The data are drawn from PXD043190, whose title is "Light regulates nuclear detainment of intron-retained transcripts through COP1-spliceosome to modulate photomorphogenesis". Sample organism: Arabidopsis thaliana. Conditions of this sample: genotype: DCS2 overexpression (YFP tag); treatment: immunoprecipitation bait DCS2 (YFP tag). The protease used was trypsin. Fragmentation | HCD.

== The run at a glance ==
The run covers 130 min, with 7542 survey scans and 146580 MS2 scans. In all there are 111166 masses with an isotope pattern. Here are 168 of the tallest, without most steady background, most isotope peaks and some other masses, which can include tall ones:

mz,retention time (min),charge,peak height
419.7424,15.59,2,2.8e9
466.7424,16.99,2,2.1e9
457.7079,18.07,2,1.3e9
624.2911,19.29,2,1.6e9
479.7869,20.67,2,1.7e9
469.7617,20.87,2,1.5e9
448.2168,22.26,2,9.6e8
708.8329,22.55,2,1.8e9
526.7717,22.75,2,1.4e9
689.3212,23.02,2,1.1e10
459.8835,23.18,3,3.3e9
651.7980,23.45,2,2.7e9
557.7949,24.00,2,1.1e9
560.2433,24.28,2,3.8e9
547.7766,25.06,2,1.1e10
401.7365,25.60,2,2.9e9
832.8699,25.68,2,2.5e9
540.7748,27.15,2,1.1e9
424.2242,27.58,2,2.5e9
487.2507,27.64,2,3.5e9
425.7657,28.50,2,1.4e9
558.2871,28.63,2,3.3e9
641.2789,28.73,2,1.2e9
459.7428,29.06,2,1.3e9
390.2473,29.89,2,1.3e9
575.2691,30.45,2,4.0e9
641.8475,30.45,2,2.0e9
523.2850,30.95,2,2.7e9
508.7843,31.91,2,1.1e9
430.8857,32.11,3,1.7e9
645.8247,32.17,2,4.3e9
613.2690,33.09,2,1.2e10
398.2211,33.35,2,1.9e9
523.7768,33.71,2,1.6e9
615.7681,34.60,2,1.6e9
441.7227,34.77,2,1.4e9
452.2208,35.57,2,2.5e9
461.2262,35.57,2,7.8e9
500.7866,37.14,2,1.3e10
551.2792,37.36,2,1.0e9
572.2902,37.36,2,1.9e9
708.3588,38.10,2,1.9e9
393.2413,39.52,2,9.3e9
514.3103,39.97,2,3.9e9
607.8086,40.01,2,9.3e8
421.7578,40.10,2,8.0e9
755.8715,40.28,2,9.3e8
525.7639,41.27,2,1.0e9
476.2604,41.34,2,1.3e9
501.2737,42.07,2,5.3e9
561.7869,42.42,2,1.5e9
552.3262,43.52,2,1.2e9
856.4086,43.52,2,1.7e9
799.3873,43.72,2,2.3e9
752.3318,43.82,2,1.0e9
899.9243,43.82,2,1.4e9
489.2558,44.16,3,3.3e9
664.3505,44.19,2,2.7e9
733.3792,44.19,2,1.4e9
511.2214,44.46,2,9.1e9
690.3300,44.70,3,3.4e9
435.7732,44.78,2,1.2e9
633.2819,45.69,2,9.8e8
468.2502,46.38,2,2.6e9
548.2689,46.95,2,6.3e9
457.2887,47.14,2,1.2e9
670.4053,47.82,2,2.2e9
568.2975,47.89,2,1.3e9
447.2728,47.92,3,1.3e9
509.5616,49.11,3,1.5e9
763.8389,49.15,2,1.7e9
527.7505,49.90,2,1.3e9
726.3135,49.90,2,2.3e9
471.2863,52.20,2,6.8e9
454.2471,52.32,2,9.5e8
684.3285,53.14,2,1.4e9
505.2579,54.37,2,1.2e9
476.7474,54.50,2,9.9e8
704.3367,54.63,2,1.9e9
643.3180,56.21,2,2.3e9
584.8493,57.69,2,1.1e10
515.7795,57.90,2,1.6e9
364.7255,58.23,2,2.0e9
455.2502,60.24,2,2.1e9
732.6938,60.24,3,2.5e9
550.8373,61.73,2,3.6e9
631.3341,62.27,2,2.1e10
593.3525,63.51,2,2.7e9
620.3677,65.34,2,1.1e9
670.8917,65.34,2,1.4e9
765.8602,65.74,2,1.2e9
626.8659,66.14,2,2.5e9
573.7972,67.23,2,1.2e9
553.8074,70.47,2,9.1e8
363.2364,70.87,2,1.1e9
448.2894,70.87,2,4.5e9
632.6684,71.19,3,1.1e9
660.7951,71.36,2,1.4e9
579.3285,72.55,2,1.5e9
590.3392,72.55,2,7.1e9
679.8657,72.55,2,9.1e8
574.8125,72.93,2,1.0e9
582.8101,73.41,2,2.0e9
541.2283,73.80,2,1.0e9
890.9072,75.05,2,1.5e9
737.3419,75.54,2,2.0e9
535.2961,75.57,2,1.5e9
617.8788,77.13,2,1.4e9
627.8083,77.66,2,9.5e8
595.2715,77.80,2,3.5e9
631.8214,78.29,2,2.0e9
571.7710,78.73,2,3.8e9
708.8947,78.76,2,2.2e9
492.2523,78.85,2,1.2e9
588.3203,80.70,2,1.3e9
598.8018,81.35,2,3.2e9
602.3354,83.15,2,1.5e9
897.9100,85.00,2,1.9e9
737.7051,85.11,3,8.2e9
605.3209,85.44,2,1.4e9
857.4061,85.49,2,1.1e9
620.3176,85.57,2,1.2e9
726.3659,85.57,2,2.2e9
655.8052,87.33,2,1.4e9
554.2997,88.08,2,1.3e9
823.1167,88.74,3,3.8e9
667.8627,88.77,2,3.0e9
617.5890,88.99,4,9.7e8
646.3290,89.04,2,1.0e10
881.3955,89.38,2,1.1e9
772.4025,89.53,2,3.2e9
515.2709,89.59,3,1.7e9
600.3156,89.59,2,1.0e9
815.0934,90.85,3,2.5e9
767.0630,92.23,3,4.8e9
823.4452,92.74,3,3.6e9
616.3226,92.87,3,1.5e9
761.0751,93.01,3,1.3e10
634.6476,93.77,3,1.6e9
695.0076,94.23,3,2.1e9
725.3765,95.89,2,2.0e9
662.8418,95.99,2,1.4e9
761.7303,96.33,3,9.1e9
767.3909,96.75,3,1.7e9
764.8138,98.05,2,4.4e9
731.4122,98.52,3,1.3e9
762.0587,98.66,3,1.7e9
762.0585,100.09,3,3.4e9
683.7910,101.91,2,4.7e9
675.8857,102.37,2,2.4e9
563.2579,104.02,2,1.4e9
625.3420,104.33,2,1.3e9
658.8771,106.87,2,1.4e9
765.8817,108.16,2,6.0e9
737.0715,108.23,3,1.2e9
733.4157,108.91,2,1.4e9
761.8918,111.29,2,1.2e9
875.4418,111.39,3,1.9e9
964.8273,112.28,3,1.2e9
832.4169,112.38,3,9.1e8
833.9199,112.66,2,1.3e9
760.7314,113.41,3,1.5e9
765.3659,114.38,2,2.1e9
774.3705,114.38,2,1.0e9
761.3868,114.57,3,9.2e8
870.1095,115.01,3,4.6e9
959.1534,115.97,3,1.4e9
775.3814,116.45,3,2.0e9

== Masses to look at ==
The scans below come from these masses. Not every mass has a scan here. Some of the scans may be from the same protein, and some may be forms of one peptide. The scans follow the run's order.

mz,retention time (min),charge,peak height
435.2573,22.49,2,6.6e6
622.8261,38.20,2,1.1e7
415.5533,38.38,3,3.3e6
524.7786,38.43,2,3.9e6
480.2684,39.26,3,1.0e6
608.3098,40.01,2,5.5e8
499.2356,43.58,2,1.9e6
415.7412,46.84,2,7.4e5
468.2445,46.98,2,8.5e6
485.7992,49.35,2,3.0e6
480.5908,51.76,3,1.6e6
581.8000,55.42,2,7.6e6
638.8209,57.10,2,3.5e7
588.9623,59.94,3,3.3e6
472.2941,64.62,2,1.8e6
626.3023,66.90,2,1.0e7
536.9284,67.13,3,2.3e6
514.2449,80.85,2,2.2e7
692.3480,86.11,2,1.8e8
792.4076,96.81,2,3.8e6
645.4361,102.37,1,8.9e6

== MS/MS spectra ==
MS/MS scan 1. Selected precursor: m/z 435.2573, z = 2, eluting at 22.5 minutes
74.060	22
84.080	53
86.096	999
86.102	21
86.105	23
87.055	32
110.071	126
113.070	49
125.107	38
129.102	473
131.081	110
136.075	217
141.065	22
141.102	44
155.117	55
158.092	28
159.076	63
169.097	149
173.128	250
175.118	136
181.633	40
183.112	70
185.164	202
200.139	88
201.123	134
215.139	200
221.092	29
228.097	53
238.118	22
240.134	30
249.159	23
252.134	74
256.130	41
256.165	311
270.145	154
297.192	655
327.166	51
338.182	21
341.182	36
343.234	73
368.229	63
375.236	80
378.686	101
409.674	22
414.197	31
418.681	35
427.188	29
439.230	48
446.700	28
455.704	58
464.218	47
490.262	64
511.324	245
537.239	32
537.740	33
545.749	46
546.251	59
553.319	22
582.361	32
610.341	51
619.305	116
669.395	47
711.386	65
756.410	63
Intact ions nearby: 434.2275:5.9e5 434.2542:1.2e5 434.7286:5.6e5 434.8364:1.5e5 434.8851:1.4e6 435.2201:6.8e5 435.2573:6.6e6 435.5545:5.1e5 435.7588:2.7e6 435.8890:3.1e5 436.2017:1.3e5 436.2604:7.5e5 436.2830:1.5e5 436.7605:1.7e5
Ion assignments:
- 84.080: imm(K-NH3)
- 86.096: imm(L/I)
- 173.128: a2+
- 183.112: b2-H2O+
- 201.123: b2+
- 215.139: y2+
- 238.118: internal SAP-H2O
- 240.134: internal APA
- 256.130: internal SAP
- 256.165: y5++
- 270.145: b3-H2O+
- 297.192: internal PAK
- 327.166: internal SAPA
- 341.182: b4-H2O+
- 343.234: y3+
- 368.229: internal APAK
- 511.324: y5+
- 582.361: y6+
- 669.395: y7+
ID: LSSAPAKPV
Posterior probability: 98%
Close rivals: none
Protein: Small ribosomal subunit protein eS6y (RPS6B, P51430)

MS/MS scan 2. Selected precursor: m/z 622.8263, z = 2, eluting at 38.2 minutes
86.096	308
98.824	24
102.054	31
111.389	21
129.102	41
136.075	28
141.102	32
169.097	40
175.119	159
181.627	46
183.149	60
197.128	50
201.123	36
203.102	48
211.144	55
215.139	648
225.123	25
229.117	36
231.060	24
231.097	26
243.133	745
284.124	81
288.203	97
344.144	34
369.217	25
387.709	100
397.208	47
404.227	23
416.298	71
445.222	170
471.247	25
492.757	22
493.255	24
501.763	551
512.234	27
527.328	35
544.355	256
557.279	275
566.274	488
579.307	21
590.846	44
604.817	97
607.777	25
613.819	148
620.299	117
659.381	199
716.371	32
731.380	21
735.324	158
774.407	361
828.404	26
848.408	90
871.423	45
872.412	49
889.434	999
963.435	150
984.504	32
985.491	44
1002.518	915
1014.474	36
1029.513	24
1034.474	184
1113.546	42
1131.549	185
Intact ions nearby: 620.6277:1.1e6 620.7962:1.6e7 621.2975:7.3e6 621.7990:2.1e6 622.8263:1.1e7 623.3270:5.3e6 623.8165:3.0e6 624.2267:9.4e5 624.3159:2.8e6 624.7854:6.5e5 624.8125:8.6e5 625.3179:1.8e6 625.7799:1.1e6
Ion assignments:
- 86.096: imm(L/I)
- 102.054: imm(E)
- 175.119: y1+
- 201.123: internal ID-CO
- 215.139: a2+
- 225.123: b2-H2O+
- 229.117: internal ID
- 231.060: internal DD
- 243.133: b2+
- 288.203: y2+
- 344.144: internal IDD
- 387.709: y6++
- 416.298: y3+
- 445.222: y7++
- 471.247: b4+
- 492.757: y8-H2O++
- 493.255: y8-NH3++
- 501.763: y8++
- 527.328: y4-NH3+
- 544.355: y4+
- 557.279: y9-H2O++
- 613.819: p-H2O++
- 659.381: y5+
- 774.407: y6+
- 871.423: y7-H2O+
- 872.412: y7-NH3+
- 889.434: y7+
- 984.504: y8-H2O+
- 985.491: y8-NH3+
- 1002.518: y8+
- 1113.546: y9-H2O+
ID: LEIDDDQKLR
Posterior probability: 99%
Close rivals: none
Protein: Small ribosomal subunit protein eS6y (RPS6B, P51430) (or a close relative)

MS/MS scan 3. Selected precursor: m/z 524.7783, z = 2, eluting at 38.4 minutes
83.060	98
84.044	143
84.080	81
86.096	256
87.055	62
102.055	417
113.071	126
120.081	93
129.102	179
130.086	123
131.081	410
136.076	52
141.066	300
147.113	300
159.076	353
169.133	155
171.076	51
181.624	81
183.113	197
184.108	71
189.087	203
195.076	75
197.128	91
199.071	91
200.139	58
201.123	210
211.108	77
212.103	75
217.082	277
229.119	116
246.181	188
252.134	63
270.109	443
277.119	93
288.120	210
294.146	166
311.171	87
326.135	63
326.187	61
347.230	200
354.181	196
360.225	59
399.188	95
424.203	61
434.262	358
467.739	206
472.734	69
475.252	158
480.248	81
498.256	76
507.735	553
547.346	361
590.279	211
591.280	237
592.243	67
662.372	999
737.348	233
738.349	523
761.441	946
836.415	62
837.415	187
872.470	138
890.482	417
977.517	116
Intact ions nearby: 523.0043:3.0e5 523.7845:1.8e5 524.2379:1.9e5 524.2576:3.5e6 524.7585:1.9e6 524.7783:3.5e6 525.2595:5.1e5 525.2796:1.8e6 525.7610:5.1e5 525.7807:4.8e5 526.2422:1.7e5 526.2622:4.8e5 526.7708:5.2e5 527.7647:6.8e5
Ion assignments:
- 84.044: imm(E-H2O)
- 84.080: imm(K-NH3)
- 86.096: imm(L/I)
- 102.055: imm(E)
- 129.102: y1-H2O+
- 130.086: y1-NH3+
- 131.081: a2+
- 141.066: b2-H2O+
- 147.113: y1+
- 159.076: b2+
- 171.076: internal ST-H2O
- 183.113: internal LS-H2O
- 189.087: internal ST
- 199.071: internal SE-H2O
- 201.123: internal LS
- 211.108: internal EV-H2O
- 217.082: internal SE
- 229.119: internal EV
- 246.181: y2+
- 270.109: b3-H2O+
- 288.120: b3+
- 347.230: y3+
- 434.262: y4+
- 547.346: y5+
- 662.372: y6+
- 761.441: y7+
- 872.470: y8-H2O+
- 890.482: y8+
- 977.517: y9+
ID: ASEVDLSTVK
Posterior probability: 99%
Close rivals: none
Protein: Fatty acid amide hydrolase (FAAH, Q7XJJ7)
Probably mixed in: NPVFDDNVK, 2+, precursor 524.26. Ions: b2+ 212.103, b3+ 311.171, y3+ 360.225, y4+ 475.252, y5+ 590.279, y6+ 737.348, y7+ 836.415

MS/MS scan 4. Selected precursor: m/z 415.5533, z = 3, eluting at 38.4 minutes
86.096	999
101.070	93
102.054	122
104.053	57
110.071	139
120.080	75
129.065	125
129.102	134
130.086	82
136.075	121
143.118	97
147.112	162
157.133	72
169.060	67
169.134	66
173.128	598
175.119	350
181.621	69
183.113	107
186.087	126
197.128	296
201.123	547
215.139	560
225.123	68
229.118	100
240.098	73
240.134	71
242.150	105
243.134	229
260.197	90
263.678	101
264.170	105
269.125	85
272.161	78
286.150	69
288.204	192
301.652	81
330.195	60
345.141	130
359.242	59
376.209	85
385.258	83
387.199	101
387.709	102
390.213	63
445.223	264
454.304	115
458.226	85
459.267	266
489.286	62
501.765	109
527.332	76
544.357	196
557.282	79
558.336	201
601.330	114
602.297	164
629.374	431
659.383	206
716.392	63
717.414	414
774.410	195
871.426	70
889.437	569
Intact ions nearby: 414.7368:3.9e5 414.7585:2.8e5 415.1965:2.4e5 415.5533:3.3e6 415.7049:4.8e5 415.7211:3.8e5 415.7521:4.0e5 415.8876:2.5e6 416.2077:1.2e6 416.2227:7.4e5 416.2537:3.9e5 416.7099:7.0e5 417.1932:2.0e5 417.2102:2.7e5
The same neutral mass as scan 2, at another charge and at about the same time. Recurring here: scan 2's y2+, y4+, y5+, y6+, y6++, y7+, y7++ and y8++.
Ion assignments:
- 86.096: imm(L/I)
- 101.070: imm(Q)
- 102.054: imm(E)
- 175.119: y1+
- 201.123: internal ID-CO
- 215.139: a2+
- 225.123: b2-H2O+
- 229.118: internal ID
- 243.134: b2+
- 264.170: y4-NH3++
- 288.204: y2+
- 330.195: y5++
- 387.709: y6++
- 445.223: y7++
- 501.765: y8++
- 527.332: y4-NH3+
- 544.357: y4+
- 557.282: y9-H2O++
- 659.383: y5+
- 774.410: y6+
- 871.426: y7-H2O+
- 889.437: y7+
ID: LEIDDDQKLR
Posterior probability: 99%
Close rivals: none
Protein: Small ribosomal subunit protein eS6y (RPS6B, P51430) (or a close relative)

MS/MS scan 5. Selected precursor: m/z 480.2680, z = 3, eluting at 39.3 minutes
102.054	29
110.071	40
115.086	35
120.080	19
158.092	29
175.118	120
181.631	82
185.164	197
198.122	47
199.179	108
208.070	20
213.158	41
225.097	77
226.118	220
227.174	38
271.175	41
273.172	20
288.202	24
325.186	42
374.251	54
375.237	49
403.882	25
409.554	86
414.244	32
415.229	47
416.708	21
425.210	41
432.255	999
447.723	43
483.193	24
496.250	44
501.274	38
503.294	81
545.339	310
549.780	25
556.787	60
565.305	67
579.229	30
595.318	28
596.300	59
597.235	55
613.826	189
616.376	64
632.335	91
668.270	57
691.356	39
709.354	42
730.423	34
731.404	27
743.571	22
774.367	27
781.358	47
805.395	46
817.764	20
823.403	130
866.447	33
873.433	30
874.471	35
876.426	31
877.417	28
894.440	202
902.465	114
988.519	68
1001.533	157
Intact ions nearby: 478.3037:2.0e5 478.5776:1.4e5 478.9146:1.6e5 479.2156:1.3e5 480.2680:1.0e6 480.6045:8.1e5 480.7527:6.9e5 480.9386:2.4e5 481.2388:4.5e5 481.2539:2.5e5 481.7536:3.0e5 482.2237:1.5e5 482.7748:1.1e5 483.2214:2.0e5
Ion assignments:
- 110.071: imm(H)
- 158.092: y1-NH3+
- 175.118: y1+
- 199.179: a2+
- 225.097: internal SH
- 227.174: b2+
- 271.175: y2-NH3+
- 273.172: y5++
- 288.202: y2+
- 375.237: y3+
- 414.244: y4-H2O+
- 415.229: y4-NH3+
- 432.255: y4+
- 447.723: b9++
- 545.339: y5+
- 565.305: b5+
- 616.376: y6+
- 691.356: b7-H2O+
- 709.354: b7+
- 730.423: y7+
- 805.395: b8-H2O+
- 823.403: b8+
- 866.447: a9+
- 874.471: y9+
- 876.426: b9-H2O+
- 877.417: b9-NH3+
- 894.440: b9+
- 988.519: y10+
ID: LLSHNGSNAIGSLR
Posterior probability: 90%
Close rivals: none
Protein: Fatty acid amide hydrolase (FAAH, Q7XJJ7)

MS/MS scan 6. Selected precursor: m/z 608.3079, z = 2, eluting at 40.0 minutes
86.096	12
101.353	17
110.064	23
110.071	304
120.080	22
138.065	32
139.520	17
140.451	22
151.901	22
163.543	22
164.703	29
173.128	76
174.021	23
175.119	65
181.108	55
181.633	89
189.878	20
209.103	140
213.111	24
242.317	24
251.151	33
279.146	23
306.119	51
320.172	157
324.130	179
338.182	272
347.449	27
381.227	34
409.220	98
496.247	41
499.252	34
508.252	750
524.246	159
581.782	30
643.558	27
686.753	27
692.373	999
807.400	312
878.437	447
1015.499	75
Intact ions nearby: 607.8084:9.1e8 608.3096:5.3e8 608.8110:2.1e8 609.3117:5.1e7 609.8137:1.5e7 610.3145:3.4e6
Ion assignments:
- 86.096: imm(L/I)
- 110.071: imm(H)
- 120.080: imm(F)
- 173.128: a2+
- 175.119: y1+
- 181.108: internal HA-CO
- 209.103: internal HA
- 251.151: internal LH
- 320.172: b3-H2O+
- 324.130: internal HAD
- 338.182: b3+
- 381.227: a4+
- 409.220: b4+
- 496.247: y4+
- 508.252: y9++
- 524.246: b5+
- 692.373: y6+
- 807.400: b8+
- 878.437: y8+
- 1015.499: y9+
ID: SLHADPVSSFR
Posterior probability: 99%
Close rivals: none
Protein: Fatty acid amide hydrolase (FAAH, Q7XJJ7)

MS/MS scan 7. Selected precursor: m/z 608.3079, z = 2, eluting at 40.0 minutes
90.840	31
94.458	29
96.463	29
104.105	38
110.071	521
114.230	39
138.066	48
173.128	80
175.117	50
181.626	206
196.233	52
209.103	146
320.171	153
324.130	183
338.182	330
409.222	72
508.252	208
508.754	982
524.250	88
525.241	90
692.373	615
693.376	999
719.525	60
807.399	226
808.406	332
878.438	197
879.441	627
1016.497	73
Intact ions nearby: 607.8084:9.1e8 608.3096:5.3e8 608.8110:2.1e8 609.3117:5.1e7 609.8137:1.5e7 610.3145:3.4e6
Same precursor as scan 6 and at about the same time. The peaks in common include that scan's b3+, b4+, b5+, b8+, y1+, y6+, y8+ and y9++.
Ion assignments:
- 110.071: imm(H)
- 173.128: a2+
- 175.117: y1+
- 320.171: b3-H2O+
- 324.130: internal HAD
- 338.182: b3+
- 409.222: b4+
- 508.252: y9++
- 524.250: b5+
- 692.373: y6+
- 807.399: b8+
- 878.438: y8+
ID: SLHADPVSSFR
Posterior probability: 99%
Close rivals: none
Protein: Fatty acid amide hydrolase (FAAH, Q7XJJ7)

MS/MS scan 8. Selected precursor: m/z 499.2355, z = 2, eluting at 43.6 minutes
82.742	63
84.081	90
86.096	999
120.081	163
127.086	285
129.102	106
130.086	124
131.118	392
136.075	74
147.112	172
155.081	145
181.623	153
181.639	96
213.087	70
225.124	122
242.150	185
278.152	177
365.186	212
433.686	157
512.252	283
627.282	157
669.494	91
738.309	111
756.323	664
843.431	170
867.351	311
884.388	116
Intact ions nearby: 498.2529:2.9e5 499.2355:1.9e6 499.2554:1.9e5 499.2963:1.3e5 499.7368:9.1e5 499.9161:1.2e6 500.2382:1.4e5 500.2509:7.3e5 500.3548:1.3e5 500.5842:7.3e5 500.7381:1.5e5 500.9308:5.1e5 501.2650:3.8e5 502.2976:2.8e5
Ion assignments:
- 84.081: imm(K-NH3)
- 86.096: imm(L/I)
- 120.081: imm(F)
- 129.102: y1-H2O+
- 130.086: y1-NH3+
- 147.112: y1+
- 225.124: b2-NH3+
- 242.150: b2+
- 278.152: y2+
- 365.186: y3+
- 433.686: y7-H2O++
- 512.252: y4+
- 627.282: y5+
- 738.309: y6-H2O+
- 756.323: y6+
- 867.351: y7-NH3+
- 884.388: y7+
ID: LQEDFSMK
Posterior probability: 99%
Close rivals: none
Protein: Flavonol-3-O-rhamnosyltransferase (UGT78D1, Q9S9P6)

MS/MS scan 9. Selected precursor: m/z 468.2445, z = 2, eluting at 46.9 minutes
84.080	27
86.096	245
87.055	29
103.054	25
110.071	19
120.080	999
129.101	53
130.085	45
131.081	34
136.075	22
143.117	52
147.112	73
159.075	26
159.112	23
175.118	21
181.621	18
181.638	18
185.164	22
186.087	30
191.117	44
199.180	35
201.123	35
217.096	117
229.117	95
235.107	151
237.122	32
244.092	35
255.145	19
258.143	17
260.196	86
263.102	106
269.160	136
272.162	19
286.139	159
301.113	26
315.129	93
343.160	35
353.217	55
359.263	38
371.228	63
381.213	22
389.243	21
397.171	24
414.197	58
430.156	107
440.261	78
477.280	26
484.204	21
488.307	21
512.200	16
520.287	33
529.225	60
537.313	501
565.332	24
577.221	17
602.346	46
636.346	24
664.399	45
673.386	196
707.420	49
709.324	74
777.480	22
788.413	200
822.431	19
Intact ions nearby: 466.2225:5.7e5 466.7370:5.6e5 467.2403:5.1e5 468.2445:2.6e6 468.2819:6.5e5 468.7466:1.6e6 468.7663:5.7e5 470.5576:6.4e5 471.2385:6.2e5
Ion assignments:
- 84.080: imm(K-NH3)
- 86.096: imm(L/I)
- 87.055: imm(N)
- 120.080: imm(F)
- 129.101: y1-H2O+
- 130.085: y1-NH3+
- 147.112: y1+
- 186.087: internal AN
- 201.123: internal EV-CO
- 229.117: internal EV
- 235.107: a2+
- 244.092: internal NE
- 260.196: y2+
- 263.102: b2+
- 301.113: internal DAN
- 315.129: internal ANE
- 343.160: internal NEV
- 359.263: y3+
- 414.197: internal ANEV
- 430.156: internal DANE
- 488.307: y4+
- 577.221: b5+
- 602.346: y5+
- 673.386: y6+
- 788.413: y7+
ID: FDANEVIK
Posterior probability: 99%
Close rivals: none
Protein: Fatty acid amide hydrolase (FAAH, Q7XJJ7)

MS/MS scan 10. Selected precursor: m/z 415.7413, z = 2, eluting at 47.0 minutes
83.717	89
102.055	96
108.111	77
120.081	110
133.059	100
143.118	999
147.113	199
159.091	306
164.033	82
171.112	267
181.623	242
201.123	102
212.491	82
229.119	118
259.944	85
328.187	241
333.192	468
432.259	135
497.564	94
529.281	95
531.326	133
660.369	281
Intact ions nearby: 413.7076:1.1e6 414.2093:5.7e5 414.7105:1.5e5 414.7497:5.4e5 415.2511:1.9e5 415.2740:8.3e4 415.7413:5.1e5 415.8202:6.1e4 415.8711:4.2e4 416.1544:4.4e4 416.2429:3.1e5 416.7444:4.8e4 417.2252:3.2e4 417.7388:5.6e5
Ion assignments:
- 102.055: imm(E)
- 143.118: a2+
- 147.113: y1+
- 159.091: imm(W)
- 171.112: b2+
- 201.123: internal VE-CO
- 229.119: internal VE
- 328.187: internal VEV
- 333.192: y2+
- 432.259: y3+
- 531.326: y4+
- 660.369: y5+
ID: AVEVVWK
Posterior probability: 90%
Close rivals: none
Protein: Flavonol-3-O-rhamnosyltransferase (UGT78D1, Q9S9P6)

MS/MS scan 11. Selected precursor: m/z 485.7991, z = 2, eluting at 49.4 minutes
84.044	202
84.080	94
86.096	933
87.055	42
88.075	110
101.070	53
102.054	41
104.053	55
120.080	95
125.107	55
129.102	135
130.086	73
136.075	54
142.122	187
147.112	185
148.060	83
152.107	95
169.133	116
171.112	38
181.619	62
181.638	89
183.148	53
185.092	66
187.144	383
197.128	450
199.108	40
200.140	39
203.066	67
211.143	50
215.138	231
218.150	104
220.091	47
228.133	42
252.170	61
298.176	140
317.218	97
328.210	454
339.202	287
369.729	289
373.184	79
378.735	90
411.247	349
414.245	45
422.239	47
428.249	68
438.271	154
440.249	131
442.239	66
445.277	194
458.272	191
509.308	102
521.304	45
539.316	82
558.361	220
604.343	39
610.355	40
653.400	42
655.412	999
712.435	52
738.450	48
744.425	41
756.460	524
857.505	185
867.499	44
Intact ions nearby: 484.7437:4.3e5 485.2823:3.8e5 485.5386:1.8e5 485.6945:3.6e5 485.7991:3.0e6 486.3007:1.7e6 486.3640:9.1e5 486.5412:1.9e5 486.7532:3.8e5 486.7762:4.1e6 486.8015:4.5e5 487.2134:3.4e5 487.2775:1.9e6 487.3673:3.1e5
Ion assignments:
- 84.044: imm(Q-NH3)
- 84.080: imm(K-NH3)
- 86.096: imm(L/I)
- 101.070: imm(Q)
- 129.102: y1-H2O+
- 130.086: y1-NH3+
- 147.112: y1+
- 171.112: internal VA
- 183.148: internal PL-CO
- 187.144: a2+
- 197.128: b2-H2O+
- 199.108: internal TP
- 200.140: y2-H2O+
- 211.143: internal PL
- 215.138: b2+
- 218.150: y2+
- 228.133: internal QV
- 298.176: b3-H2O+
- 317.218: y3+
- 328.210: y6++
- 339.202: internal PLQ
- 369.729: y7-H2O++
- 378.735: y7++
- 428.249: y4-NH3+
- 438.271: internal PLQV
- 440.249: internal TPLQ
- 445.277: y4+
- 509.308: internal PLQVA
- 558.361: y5+
- 655.412: y6+
- 738.450: y7-H2O+
- 756.460: y7+
- 857.505: y8+
ID: LTTPLQVAK
Posterior probability: 99%
Close rivals: none
Protein: Fatty acid amide hydrolase (FAAH, Q7XJJ7)

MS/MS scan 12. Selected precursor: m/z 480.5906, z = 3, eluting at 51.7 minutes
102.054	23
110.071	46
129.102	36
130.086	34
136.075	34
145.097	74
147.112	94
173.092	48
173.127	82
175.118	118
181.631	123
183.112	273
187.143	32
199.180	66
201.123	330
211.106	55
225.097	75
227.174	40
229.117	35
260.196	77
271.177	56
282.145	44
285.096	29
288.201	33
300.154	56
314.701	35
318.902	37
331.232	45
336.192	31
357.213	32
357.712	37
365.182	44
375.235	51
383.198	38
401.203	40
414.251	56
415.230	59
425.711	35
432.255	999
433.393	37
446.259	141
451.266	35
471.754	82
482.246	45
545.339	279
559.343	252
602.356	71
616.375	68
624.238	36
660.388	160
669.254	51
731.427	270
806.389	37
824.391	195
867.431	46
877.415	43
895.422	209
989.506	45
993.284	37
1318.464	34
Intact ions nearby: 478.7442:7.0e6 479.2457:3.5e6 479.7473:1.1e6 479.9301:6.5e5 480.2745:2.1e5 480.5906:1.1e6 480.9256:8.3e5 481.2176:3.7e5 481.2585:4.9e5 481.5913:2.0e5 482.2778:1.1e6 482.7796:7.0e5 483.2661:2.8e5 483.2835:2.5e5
Relative to scan 5, this peptide measures about 0.97 Da heavier. The peaks in common include scan 5's b2+, y1+, y2+, y3+, y4+, y5+ and y6+. Moved by the same mass: that scan's b9+ to 895.422, y10+ to 989.506.
Ion assignments:
- 110.071: imm(H)
- 173.127: internal LS-CO
- 175.118: y1+
- 183.112: internal LS-H2O
- 199.180: a2+
- 201.123: internal LS
- 225.097: internal SH
- 227.174: b2+
- 271.177: y2-NH3+
- 288.201: y2+
- 375.235: y3+
- 414.251: y4-H2O+
- 415.230: y4-NH3+
- 432.255: y4+
- 451.266: b4+
- 545.339: y5+
- 616.375: y6+
- 806.389: b8-H2O+
- 824.391: b8+
- 867.431: a9+
- 877.415: b9-H2O+
- 895.422: b9+
- 989.506: y10+
ID: LLSHN[Deamidated]GSNAIGSLR
Posterior probability: 65%
Close rivals: LLSHNGSN[Deamidated]AIGSLR (confidence 30%)
The site of the modification is ambiguous.
Protein: Fatty acid amide hydrolase (FAAH, Q7XJJ7)

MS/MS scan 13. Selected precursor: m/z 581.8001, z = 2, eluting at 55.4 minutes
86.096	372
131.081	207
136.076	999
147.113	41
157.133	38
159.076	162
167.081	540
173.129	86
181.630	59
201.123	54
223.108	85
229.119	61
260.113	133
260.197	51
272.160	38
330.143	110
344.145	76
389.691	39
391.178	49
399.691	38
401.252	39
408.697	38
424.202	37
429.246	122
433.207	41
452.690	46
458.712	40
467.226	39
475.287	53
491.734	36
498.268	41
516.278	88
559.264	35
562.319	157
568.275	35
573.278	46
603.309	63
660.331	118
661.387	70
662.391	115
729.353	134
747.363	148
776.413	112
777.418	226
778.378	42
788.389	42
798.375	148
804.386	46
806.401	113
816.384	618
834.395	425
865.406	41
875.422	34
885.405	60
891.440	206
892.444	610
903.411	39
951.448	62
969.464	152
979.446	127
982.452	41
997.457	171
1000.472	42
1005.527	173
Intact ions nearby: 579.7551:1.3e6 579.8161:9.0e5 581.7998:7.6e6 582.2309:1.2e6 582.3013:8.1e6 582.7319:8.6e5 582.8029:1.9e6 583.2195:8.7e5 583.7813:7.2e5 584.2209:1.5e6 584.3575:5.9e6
Ion assignments:
- 86.096: imm(L/I)
- 131.081: a2+
- 147.113: y1+
- 159.076: b2+
- 260.197: y2+
- 272.160: b3+
- 475.287: y4+
- 562.319: y5+
- 661.387: y6+
- 776.413: y7+
- 891.440: y8+
- 903.411: b9+
ID: SAIDDVSSQLK
Posterior probability: 98%
Close rivals: none
Protein: hypothetical protein (AT9943_LOCUS3095, A0A7G2DYR0)

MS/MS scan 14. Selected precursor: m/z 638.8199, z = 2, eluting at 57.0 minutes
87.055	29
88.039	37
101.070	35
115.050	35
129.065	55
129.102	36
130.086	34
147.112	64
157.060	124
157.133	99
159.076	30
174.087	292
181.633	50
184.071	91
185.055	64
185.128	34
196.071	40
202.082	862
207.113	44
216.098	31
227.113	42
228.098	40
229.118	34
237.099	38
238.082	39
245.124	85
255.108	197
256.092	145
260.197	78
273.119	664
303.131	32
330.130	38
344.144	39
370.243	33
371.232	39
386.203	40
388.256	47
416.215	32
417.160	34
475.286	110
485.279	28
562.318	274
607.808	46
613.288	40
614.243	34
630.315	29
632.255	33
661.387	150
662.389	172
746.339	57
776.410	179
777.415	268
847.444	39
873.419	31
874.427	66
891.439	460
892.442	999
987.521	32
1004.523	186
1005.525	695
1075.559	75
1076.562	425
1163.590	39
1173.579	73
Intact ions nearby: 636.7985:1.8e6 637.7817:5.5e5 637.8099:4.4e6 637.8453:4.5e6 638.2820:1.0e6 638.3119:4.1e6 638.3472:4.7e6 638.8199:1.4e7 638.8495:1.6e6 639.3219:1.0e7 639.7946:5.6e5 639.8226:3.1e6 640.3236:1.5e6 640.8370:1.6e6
Compared with scan 13, this peptide measures about 114.04 Da heavier. Recurring here: that scan's y1+, y2+, y4+, y5+, y6+, y7+ and y8+. Moved by the same mass: that scan's b2+ to 273.119 (b3+ here), b3+ to 386.203 (b4+ here).
Ion assignments:
- 87.055: a1+
- 88.039: imm(D)
- 101.070: imm(Q)
- 129.102: y1-H2O+
- 130.086: y1-NH3+
- 147.112: y1+
- 157.133: internal AI-CO
- 159.076: internal SA
- 174.087: a2+
- 184.071: b2-H2O+
- 185.055: b2-NH3+
- 185.128: internal AI
- 202.082: b2+
- 216.098: internal SQ
- 229.118: internal ID
- 245.124: a3+
- 255.108: b3-H2O+
- 256.092: b3-NH3+
- 260.197: y2+
- 273.119: b3+
- 303.131: internal SSQ
- 330.130: internal DDV
- 344.144: internal IDD
- 370.243: y3-H2O+
- 371.232: y3-NH3+
- 386.203: b4+
- 388.256: y3+
- 416.215: internal SSQL
- 417.160: internal DDVS
- 475.286: y4+
- 562.318: y5+
- 661.387: y6+
- 776.410: y7+
- 891.439: y8+
- 1004.523: y9+
- 1075.559: y10+
ID: NSAIDDVSSQLK
Posterior probability: 99%
Close rivals: none
Protein: hypothetical protein (AT9943_LOCUS3095, A0A7G2DYR0)

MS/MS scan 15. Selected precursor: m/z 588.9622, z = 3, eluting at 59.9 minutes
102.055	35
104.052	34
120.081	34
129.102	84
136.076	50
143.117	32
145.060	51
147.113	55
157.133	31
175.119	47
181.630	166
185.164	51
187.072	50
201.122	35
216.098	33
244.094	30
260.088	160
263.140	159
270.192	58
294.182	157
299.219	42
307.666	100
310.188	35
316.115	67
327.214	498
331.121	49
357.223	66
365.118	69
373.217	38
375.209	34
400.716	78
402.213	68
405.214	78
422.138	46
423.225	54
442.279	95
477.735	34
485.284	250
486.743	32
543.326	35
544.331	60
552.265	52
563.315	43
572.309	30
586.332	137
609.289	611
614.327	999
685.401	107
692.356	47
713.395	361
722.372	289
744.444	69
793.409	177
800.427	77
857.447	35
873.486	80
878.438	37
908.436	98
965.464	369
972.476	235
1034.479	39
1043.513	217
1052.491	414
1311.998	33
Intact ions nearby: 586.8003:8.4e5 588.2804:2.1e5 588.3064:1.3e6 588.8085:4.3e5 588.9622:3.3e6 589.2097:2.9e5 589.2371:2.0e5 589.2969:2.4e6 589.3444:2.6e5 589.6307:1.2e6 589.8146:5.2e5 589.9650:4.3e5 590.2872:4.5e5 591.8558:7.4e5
Ion assignments:
- 102.055: imm(E)
- 120.081: imm(F)
- 129.102: y1-H2O+
- 145.060: internal SG
- 147.113: y1+
- 187.072: internal DA
- 201.122: internal IS
- 216.098: internal SQ
- 244.094: internal GDA
- 260.088: internal SGD
- 270.192: b2+
- 294.182: y2+
- 307.666: b5++
- 316.115: internal GEE
- 357.223: b3+
- 400.716: b7++
- 405.214: y3-H2O+
- 423.225: y3+
- 477.735: b9-H2O++
- 485.284: b4+
- 486.743: b9++
- 552.265: y4+
- 586.332: a5+
- 609.289: y5+
- 614.327: b5+
- 685.401: a6+
- 713.395: b6+
- 722.372: y6+
- 793.409: y7+
- 800.427: b7+
- 857.447: b8+
- 908.436: y8+
- 965.464: y9+
- 972.476: b9+
- 1034.479: y10-H2O+
- 1043.513: b10+
- 1052.491: y10+
ID: RISQEVSGDALGEEFK
Posterior probability: 50%
Close rivals: RLSQEVSGDALGEEFK (confidence 50%)
The I/L forms fit the peaks equally well.
Protein: Small ribosomal subunit protein eS6y (RPS6B, P51430) (or a close relative)

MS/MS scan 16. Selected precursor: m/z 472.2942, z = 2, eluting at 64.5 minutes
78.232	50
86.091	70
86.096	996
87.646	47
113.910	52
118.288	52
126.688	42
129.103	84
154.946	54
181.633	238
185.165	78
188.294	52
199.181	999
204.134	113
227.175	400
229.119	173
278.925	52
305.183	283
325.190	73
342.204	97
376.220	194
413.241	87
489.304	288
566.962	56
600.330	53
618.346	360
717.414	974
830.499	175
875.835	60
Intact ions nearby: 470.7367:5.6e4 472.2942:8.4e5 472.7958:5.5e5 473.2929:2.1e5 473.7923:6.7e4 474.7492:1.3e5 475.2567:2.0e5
Ion assignments:
- 86.096: imm(L/I)
- 129.103: y1-H2O+
- 199.181: a2+
- 204.134: y2+
- 227.175: b2+
- 229.119: internal VE
- 305.183: y3+
- 342.204: internal LVE
- 376.220: y4+
- 413.241: internal VELA
- 489.304: y5+
- 600.330: y6-H2O+
- 618.346: y6+
- 717.414: y7+
- 830.499: y8+
ID: LLVELATGK
Posterior probability: 99%
Close rivals: none
Protein: hypothetical protein (At3g12345, A0A384KES6)

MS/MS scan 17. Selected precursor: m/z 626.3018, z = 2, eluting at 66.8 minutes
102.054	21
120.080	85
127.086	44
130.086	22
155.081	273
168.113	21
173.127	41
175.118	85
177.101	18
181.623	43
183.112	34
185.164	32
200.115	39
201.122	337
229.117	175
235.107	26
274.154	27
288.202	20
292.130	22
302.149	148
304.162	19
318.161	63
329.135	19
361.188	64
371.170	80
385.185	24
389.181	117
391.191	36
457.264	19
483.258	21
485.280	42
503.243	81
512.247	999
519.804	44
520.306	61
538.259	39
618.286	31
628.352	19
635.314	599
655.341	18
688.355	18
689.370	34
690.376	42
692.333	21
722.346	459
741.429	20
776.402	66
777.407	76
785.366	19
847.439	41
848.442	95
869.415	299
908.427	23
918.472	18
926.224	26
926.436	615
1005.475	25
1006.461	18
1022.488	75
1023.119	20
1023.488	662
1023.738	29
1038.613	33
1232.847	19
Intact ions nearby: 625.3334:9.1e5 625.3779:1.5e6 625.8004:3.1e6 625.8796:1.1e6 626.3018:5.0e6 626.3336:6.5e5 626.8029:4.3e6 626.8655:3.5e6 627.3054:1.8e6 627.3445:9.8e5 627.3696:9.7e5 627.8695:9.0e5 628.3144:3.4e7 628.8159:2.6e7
Ion assignments:
- 102.054: imm(E)
- 120.080: imm(F)
- 127.086: internal PG-CO
- 155.081: internal PG
- 175.118: y1+
- 201.122: a2+
- 229.117: b2+
- 235.107: internal FS
- 292.130: internal GFS
- 302.149: internal PGF
- 304.162: y2+
- 318.161: y5++
- 389.181: internal PGFS
- 391.191: y3+
- 503.243: y9-H2O++
- 512.247: y9++
- 538.259: y4+
- 618.286: y5-NH3+
- 635.314: y5+
- 722.346: y6+
- 869.415: y7+
- 908.427: y8-H2O+
- 926.436: y8+
- 1005.475: y9-H2O+
- 1006.461: y9-NH3+
- 1023.488: y9+
ID: VEPGFSPFSER
Posterior probability: 99%
Close rivals: none
Protein: hypothetical protein (At3g12345, A0A384KES6)

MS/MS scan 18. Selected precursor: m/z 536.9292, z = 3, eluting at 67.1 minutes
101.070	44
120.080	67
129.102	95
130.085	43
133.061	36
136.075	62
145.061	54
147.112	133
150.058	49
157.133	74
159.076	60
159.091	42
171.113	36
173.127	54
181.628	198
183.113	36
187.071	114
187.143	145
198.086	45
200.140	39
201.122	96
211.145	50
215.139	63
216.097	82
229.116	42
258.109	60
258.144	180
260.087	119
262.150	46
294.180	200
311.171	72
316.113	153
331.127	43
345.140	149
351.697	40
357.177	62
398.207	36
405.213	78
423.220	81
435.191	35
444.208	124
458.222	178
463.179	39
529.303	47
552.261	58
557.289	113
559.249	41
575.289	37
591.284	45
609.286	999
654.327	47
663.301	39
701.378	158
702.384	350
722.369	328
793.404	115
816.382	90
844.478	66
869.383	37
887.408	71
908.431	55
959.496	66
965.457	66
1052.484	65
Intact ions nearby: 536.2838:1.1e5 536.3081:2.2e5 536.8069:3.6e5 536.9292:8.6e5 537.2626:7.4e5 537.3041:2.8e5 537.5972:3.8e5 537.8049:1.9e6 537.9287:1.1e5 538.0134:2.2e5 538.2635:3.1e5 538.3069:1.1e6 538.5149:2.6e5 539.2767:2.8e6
Ion assignments:
- 101.070: imm(Q)
- 120.080: imm(F)
- 129.102: y1-H2O+
- 130.085: y1-NH3+
- 145.061: internal SG
- 147.112: y1+
- 159.076: internal DA-CO
- 171.113: internal LG
- 173.127: a2+
- 183.113: b2-H2O+
- 187.071: internal DA
- 198.086: internal SQ-H2O
- 201.122: b2+
- 216.097: internal SQ
- 229.116: internal EV
- 258.109: internal QE
- 260.087: internal SGD
- 294.180: y2+
- 311.171: b3-H2O+
- 316.113: internal GEE
- 345.140: internal SQE
- 357.177: internal QEV
- 405.213: y3-H2O+
- 423.220: y3+
- 444.208: internal SQEV
- 458.222: b4+
- 463.179: internal GEEF
- 552.261: y4+
- 557.289: b5+
- 609.286: y5+
- 722.369: y6+
- 793.404: y7+
- 887.408: b9+
- 908.431: y8+
- 965.457: y9+
- 1052.484: y10+
ID: ISQEVSGDALGEEFK
Posterior probability: 50%
Close rivals: LSQEVSGDALGEEFK (confidence 50%)
The I/L forms fit the peaks equally well.
Protein: Small ribosomal subunit protein eS6y (RPS6B, P51430) (or a close relative)

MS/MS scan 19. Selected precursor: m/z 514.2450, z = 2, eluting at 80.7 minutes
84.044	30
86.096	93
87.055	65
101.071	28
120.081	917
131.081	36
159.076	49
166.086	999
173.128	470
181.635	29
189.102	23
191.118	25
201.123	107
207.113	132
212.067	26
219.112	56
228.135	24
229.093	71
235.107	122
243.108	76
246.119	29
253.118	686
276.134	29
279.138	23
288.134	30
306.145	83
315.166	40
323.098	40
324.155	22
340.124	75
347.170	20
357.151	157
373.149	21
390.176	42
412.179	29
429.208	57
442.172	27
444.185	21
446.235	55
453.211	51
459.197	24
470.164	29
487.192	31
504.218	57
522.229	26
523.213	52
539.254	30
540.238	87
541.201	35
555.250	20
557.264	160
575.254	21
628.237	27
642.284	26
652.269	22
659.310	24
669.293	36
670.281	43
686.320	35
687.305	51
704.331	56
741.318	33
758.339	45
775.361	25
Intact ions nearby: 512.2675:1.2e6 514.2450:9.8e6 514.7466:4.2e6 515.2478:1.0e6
Ion assignments:
- 84.044: imm(Q-NH3)
- 86.096: imm(L/I)
- 87.055: imm(N)
- 101.071: imm(Q)
- 120.081: imm(F)
- 131.081: internal AS-CO
- 159.076: internal AS
- 166.086: y1+
- 173.128: a2+
- 191.118: internal FA-CO
- 201.123: b2+
- 219.112: internal FA
- 228.135: internal LN
- 229.093: internal NN
- 235.107: y2-H2O+
- 243.108: internal NQ
- 253.118: y2+
- 276.134: internal QF
- 306.145: y3-H2O+
- 315.166: b3+
- 324.155: y3+
- 347.170: internal QFA
- 357.151: internal NNQ
- 390.176: internal NQF
- 412.179: b4-NH3+
- 429.208: b4+
- 453.211: y4-H2O+
- 504.218: internal NNQF
- 539.254: b5-H2O+
- 540.238: b5-NH3+
- 557.264: b5+
- 686.320: b6-H2O+
- 687.305: b6-NH3+
- 704.331: b6+
- 758.339: b7-NH3+
ID: SLNNQFASF
Posterior probability: 99%
Close rivals: none
Protein: Keratin, type II cytoskeletal 1 (KRT1, P04264, Homo sapiens) (or a close relative), a common contaminant

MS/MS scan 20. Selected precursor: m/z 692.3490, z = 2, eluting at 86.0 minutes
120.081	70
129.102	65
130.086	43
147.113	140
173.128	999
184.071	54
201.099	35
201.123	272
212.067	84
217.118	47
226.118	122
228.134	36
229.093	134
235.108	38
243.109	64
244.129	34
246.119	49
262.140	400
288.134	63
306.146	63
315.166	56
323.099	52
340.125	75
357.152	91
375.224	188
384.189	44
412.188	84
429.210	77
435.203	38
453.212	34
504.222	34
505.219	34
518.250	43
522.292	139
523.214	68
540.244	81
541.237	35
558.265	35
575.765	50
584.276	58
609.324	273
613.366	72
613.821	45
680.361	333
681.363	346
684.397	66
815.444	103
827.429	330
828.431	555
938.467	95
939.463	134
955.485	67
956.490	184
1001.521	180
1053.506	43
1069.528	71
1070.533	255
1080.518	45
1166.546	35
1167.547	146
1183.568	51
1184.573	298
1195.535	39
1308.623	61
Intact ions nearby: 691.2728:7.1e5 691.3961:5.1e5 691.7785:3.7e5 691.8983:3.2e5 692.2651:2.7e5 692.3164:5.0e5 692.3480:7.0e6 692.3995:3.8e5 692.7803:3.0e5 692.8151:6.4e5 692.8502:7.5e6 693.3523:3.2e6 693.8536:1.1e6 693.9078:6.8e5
Compared with scan 19, the neutral mass is about 356.21 Da heavier. Recurring here: that scan's b2+, b3+ and b4+. Shifted by that mass: that scan's y1+ to 522.292 (y4+ here), y2+ to 609.324 (y5+ here), y3+ to 680.361 (y6+ here).
Ion assignments:
- 120.081: imm(F)
- 129.102: y1-H2O+
- 130.086: y1-NH3+
- 147.113: y1+
- 173.128: a2+
- 201.099: internal NN-CO
- 201.123: b2+
- 228.134: internal LN
- 229.093: internal NN
- 235.108: internal SF
- 243.109: internal NQ
- 244.129: y2-H2O+
- 262.140: y2+
- 288.134: internal FAS-H2O
- 306.146: internal FAS
- 315.166: b3+
- 357.152: internal NNQ
- 375.224: y3+
- 429.210: b4+
- 453.212: internal FASF
- 504.222: internal NNQF
- 522.292: y4+
- 540.244: b5-NH3+
- 609.324: y5+
- 680.361: y6+
- 827.429: y7+
- 938.467: y8-NH3+
- 955.485: y8+
- 1069.528: y9+
- 1166.546: y10-NH3+
- 1183.568: y10+
ID: SLNNQFASFIDK
Posterior probability: 99%
Close rivals: none
Protein: Keratin, type II cytoskeletal 1 (KRT1, P04264, Homo sapiens) (or a close relative), a common contaminant

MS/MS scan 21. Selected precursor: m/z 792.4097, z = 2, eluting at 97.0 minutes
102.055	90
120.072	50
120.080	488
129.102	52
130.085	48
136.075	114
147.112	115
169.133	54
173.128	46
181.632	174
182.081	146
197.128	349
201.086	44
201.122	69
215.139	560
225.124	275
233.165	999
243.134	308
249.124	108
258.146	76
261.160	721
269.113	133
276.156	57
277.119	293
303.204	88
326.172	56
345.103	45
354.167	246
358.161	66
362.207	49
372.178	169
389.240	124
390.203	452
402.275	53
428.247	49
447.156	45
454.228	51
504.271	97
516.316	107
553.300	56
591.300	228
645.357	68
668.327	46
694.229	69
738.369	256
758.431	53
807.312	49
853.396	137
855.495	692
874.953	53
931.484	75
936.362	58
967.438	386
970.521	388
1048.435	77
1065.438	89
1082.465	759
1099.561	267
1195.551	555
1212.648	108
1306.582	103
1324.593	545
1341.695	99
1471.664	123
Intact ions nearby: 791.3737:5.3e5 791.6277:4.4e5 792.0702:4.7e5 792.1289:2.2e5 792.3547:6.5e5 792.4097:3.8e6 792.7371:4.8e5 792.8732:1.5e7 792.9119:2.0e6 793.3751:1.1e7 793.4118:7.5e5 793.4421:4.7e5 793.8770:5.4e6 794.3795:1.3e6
Ion assignments:
- 102.055: a1+
- 129.102: y1-H2O+
- 130.085: y1-NH3+
- 147.112: y1+
- 215.139: a2+
- 225.124: b2-H2O+
- 243.134: b2+
- 303.204: y3+
- 326.172: internal DPL
- 354.167: b3-H2O+
- 358.161: internal LED
- 372.178: b3+
- 402.275: y4+
- 428.247: y8++
- 454.228: internal PLEN
- 516.316: y5+
- 553.300: internal PLENV
- 645.357: y6+
- 758.431: y7+
- 855.495: y8+
- 970.521: y9+
- 1099.561: y10+
- 1212.648: y11+
- 1341.695: y12+
ID: EIELEDPLENVGVK
Posterior probability: 99%
Close rivals: none
Protein: Chaperonin 60 subunit beta 4, chloroplastic (CPN60B4, Q9C667)
Probably mixed in: IFEIDNDFSDLEK, 2+, precursor 792.87. Ions: b2+ 261.160, y2+ 276.156, y3+ 389.240, b3+ 390.203, y5+ 591.300, y6+ 738.369, y7+ 853.396, y8+ 967.438, y9+ 1082.465, y10+ 1195.551, y11+ 1324.593, y12+ 1471.664

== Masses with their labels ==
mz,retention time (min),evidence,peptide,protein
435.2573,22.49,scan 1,LSSAPAKPV,RPS6B
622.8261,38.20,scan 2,LEIDDDQKLR,RPS6B (or a close relative)
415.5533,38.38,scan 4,LEIDDDQKLR,RPS6B (or a close relative)
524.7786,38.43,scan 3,ASEVDLSTVK,FAAH
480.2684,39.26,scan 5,LLSHNGSNAIGSLR,FAAH
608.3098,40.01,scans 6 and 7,SLHADPVSSFR,FAAH
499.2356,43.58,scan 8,LQEDFSMK,UGT78D1
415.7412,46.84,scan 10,AVEVVWK,UGT78D1
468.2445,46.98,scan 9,FDANEVIK,FAAH
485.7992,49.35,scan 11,LTTPLQVAK,FAAH
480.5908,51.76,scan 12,LLSHN[Deamidated]GSNAIGSLR (site uncertain),FAAH
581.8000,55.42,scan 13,SAIDDVSSQLK,hypothetical protein (A0A7G2DYR0)
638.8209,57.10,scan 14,NSAIDDVSSQLK,hypothetical protein (A0A7G2DYR0)
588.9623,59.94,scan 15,RISQEVSGDALGEEFK (I or L uncertain),RPS6B (or a close relative)
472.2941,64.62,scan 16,LLVELATGK,hypothetical protein (A0A384KES6)
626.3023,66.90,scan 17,VEPGFSPFSER,hypothetical protein (A0A384KES6)
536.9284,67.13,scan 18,ISQEVSGDALGEEFK (I or L uncertain),RPS6B (or a close relative)
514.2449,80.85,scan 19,SLNNQFASF,"KRT1 of Homo sapiens (or a close relative), a contaminant"
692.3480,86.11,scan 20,SLNNQFASFIDK,"KRT1 of Homo sapiens (or a close relative), a contaminant"
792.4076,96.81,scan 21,EIELEDPLENVGVK,CPN60B4
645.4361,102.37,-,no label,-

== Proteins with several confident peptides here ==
- Scans 1, 2, 4, 15 and 18: 4 peptides of Small ribosomal subunit protein eS6y (RPS6B, P51430). These scans cover residues 16-25, 31-46 and 239-247 of its 249 residues. 3 of the peptides could also come from a close relative.
- Scans 3, 5, 6, 7, 9, 11 and 12: 5 peptides of Fatty acid amide hydrolase (FAAH, Q7XJJ7). These scans cover residues 10-19, 117-127, 142-150, 172-179 and 378-391 of its 607 residues.
- Scans 8 and 10: 2 peptides of Flavonol-3-O-rhamnosyltransferase (UGT78D1, Q9S9P6). These scans cover residues 381-387 and 429-436 of its 453 residues.
- Scans 13 and 14: 2 peptides of hypothetical protein (AT9943_LOCUS3095, A0A7G2DYR0). These scans cover residues 233-244 of its 263 residues.
- Scans 16 and 17: 2 peptides of hypothetical protein (At3g12345, A0A384KES6). These scans cover residues 115-125 and 139-147 of its 186 residues.
- Scans 19 and 20: 2 peptides of Keratin, type II cytoskeletal 1 (KRT1, P04264, Homo sapiens), a common contaminant. These scans cover residues 186-197 of its 644 residues.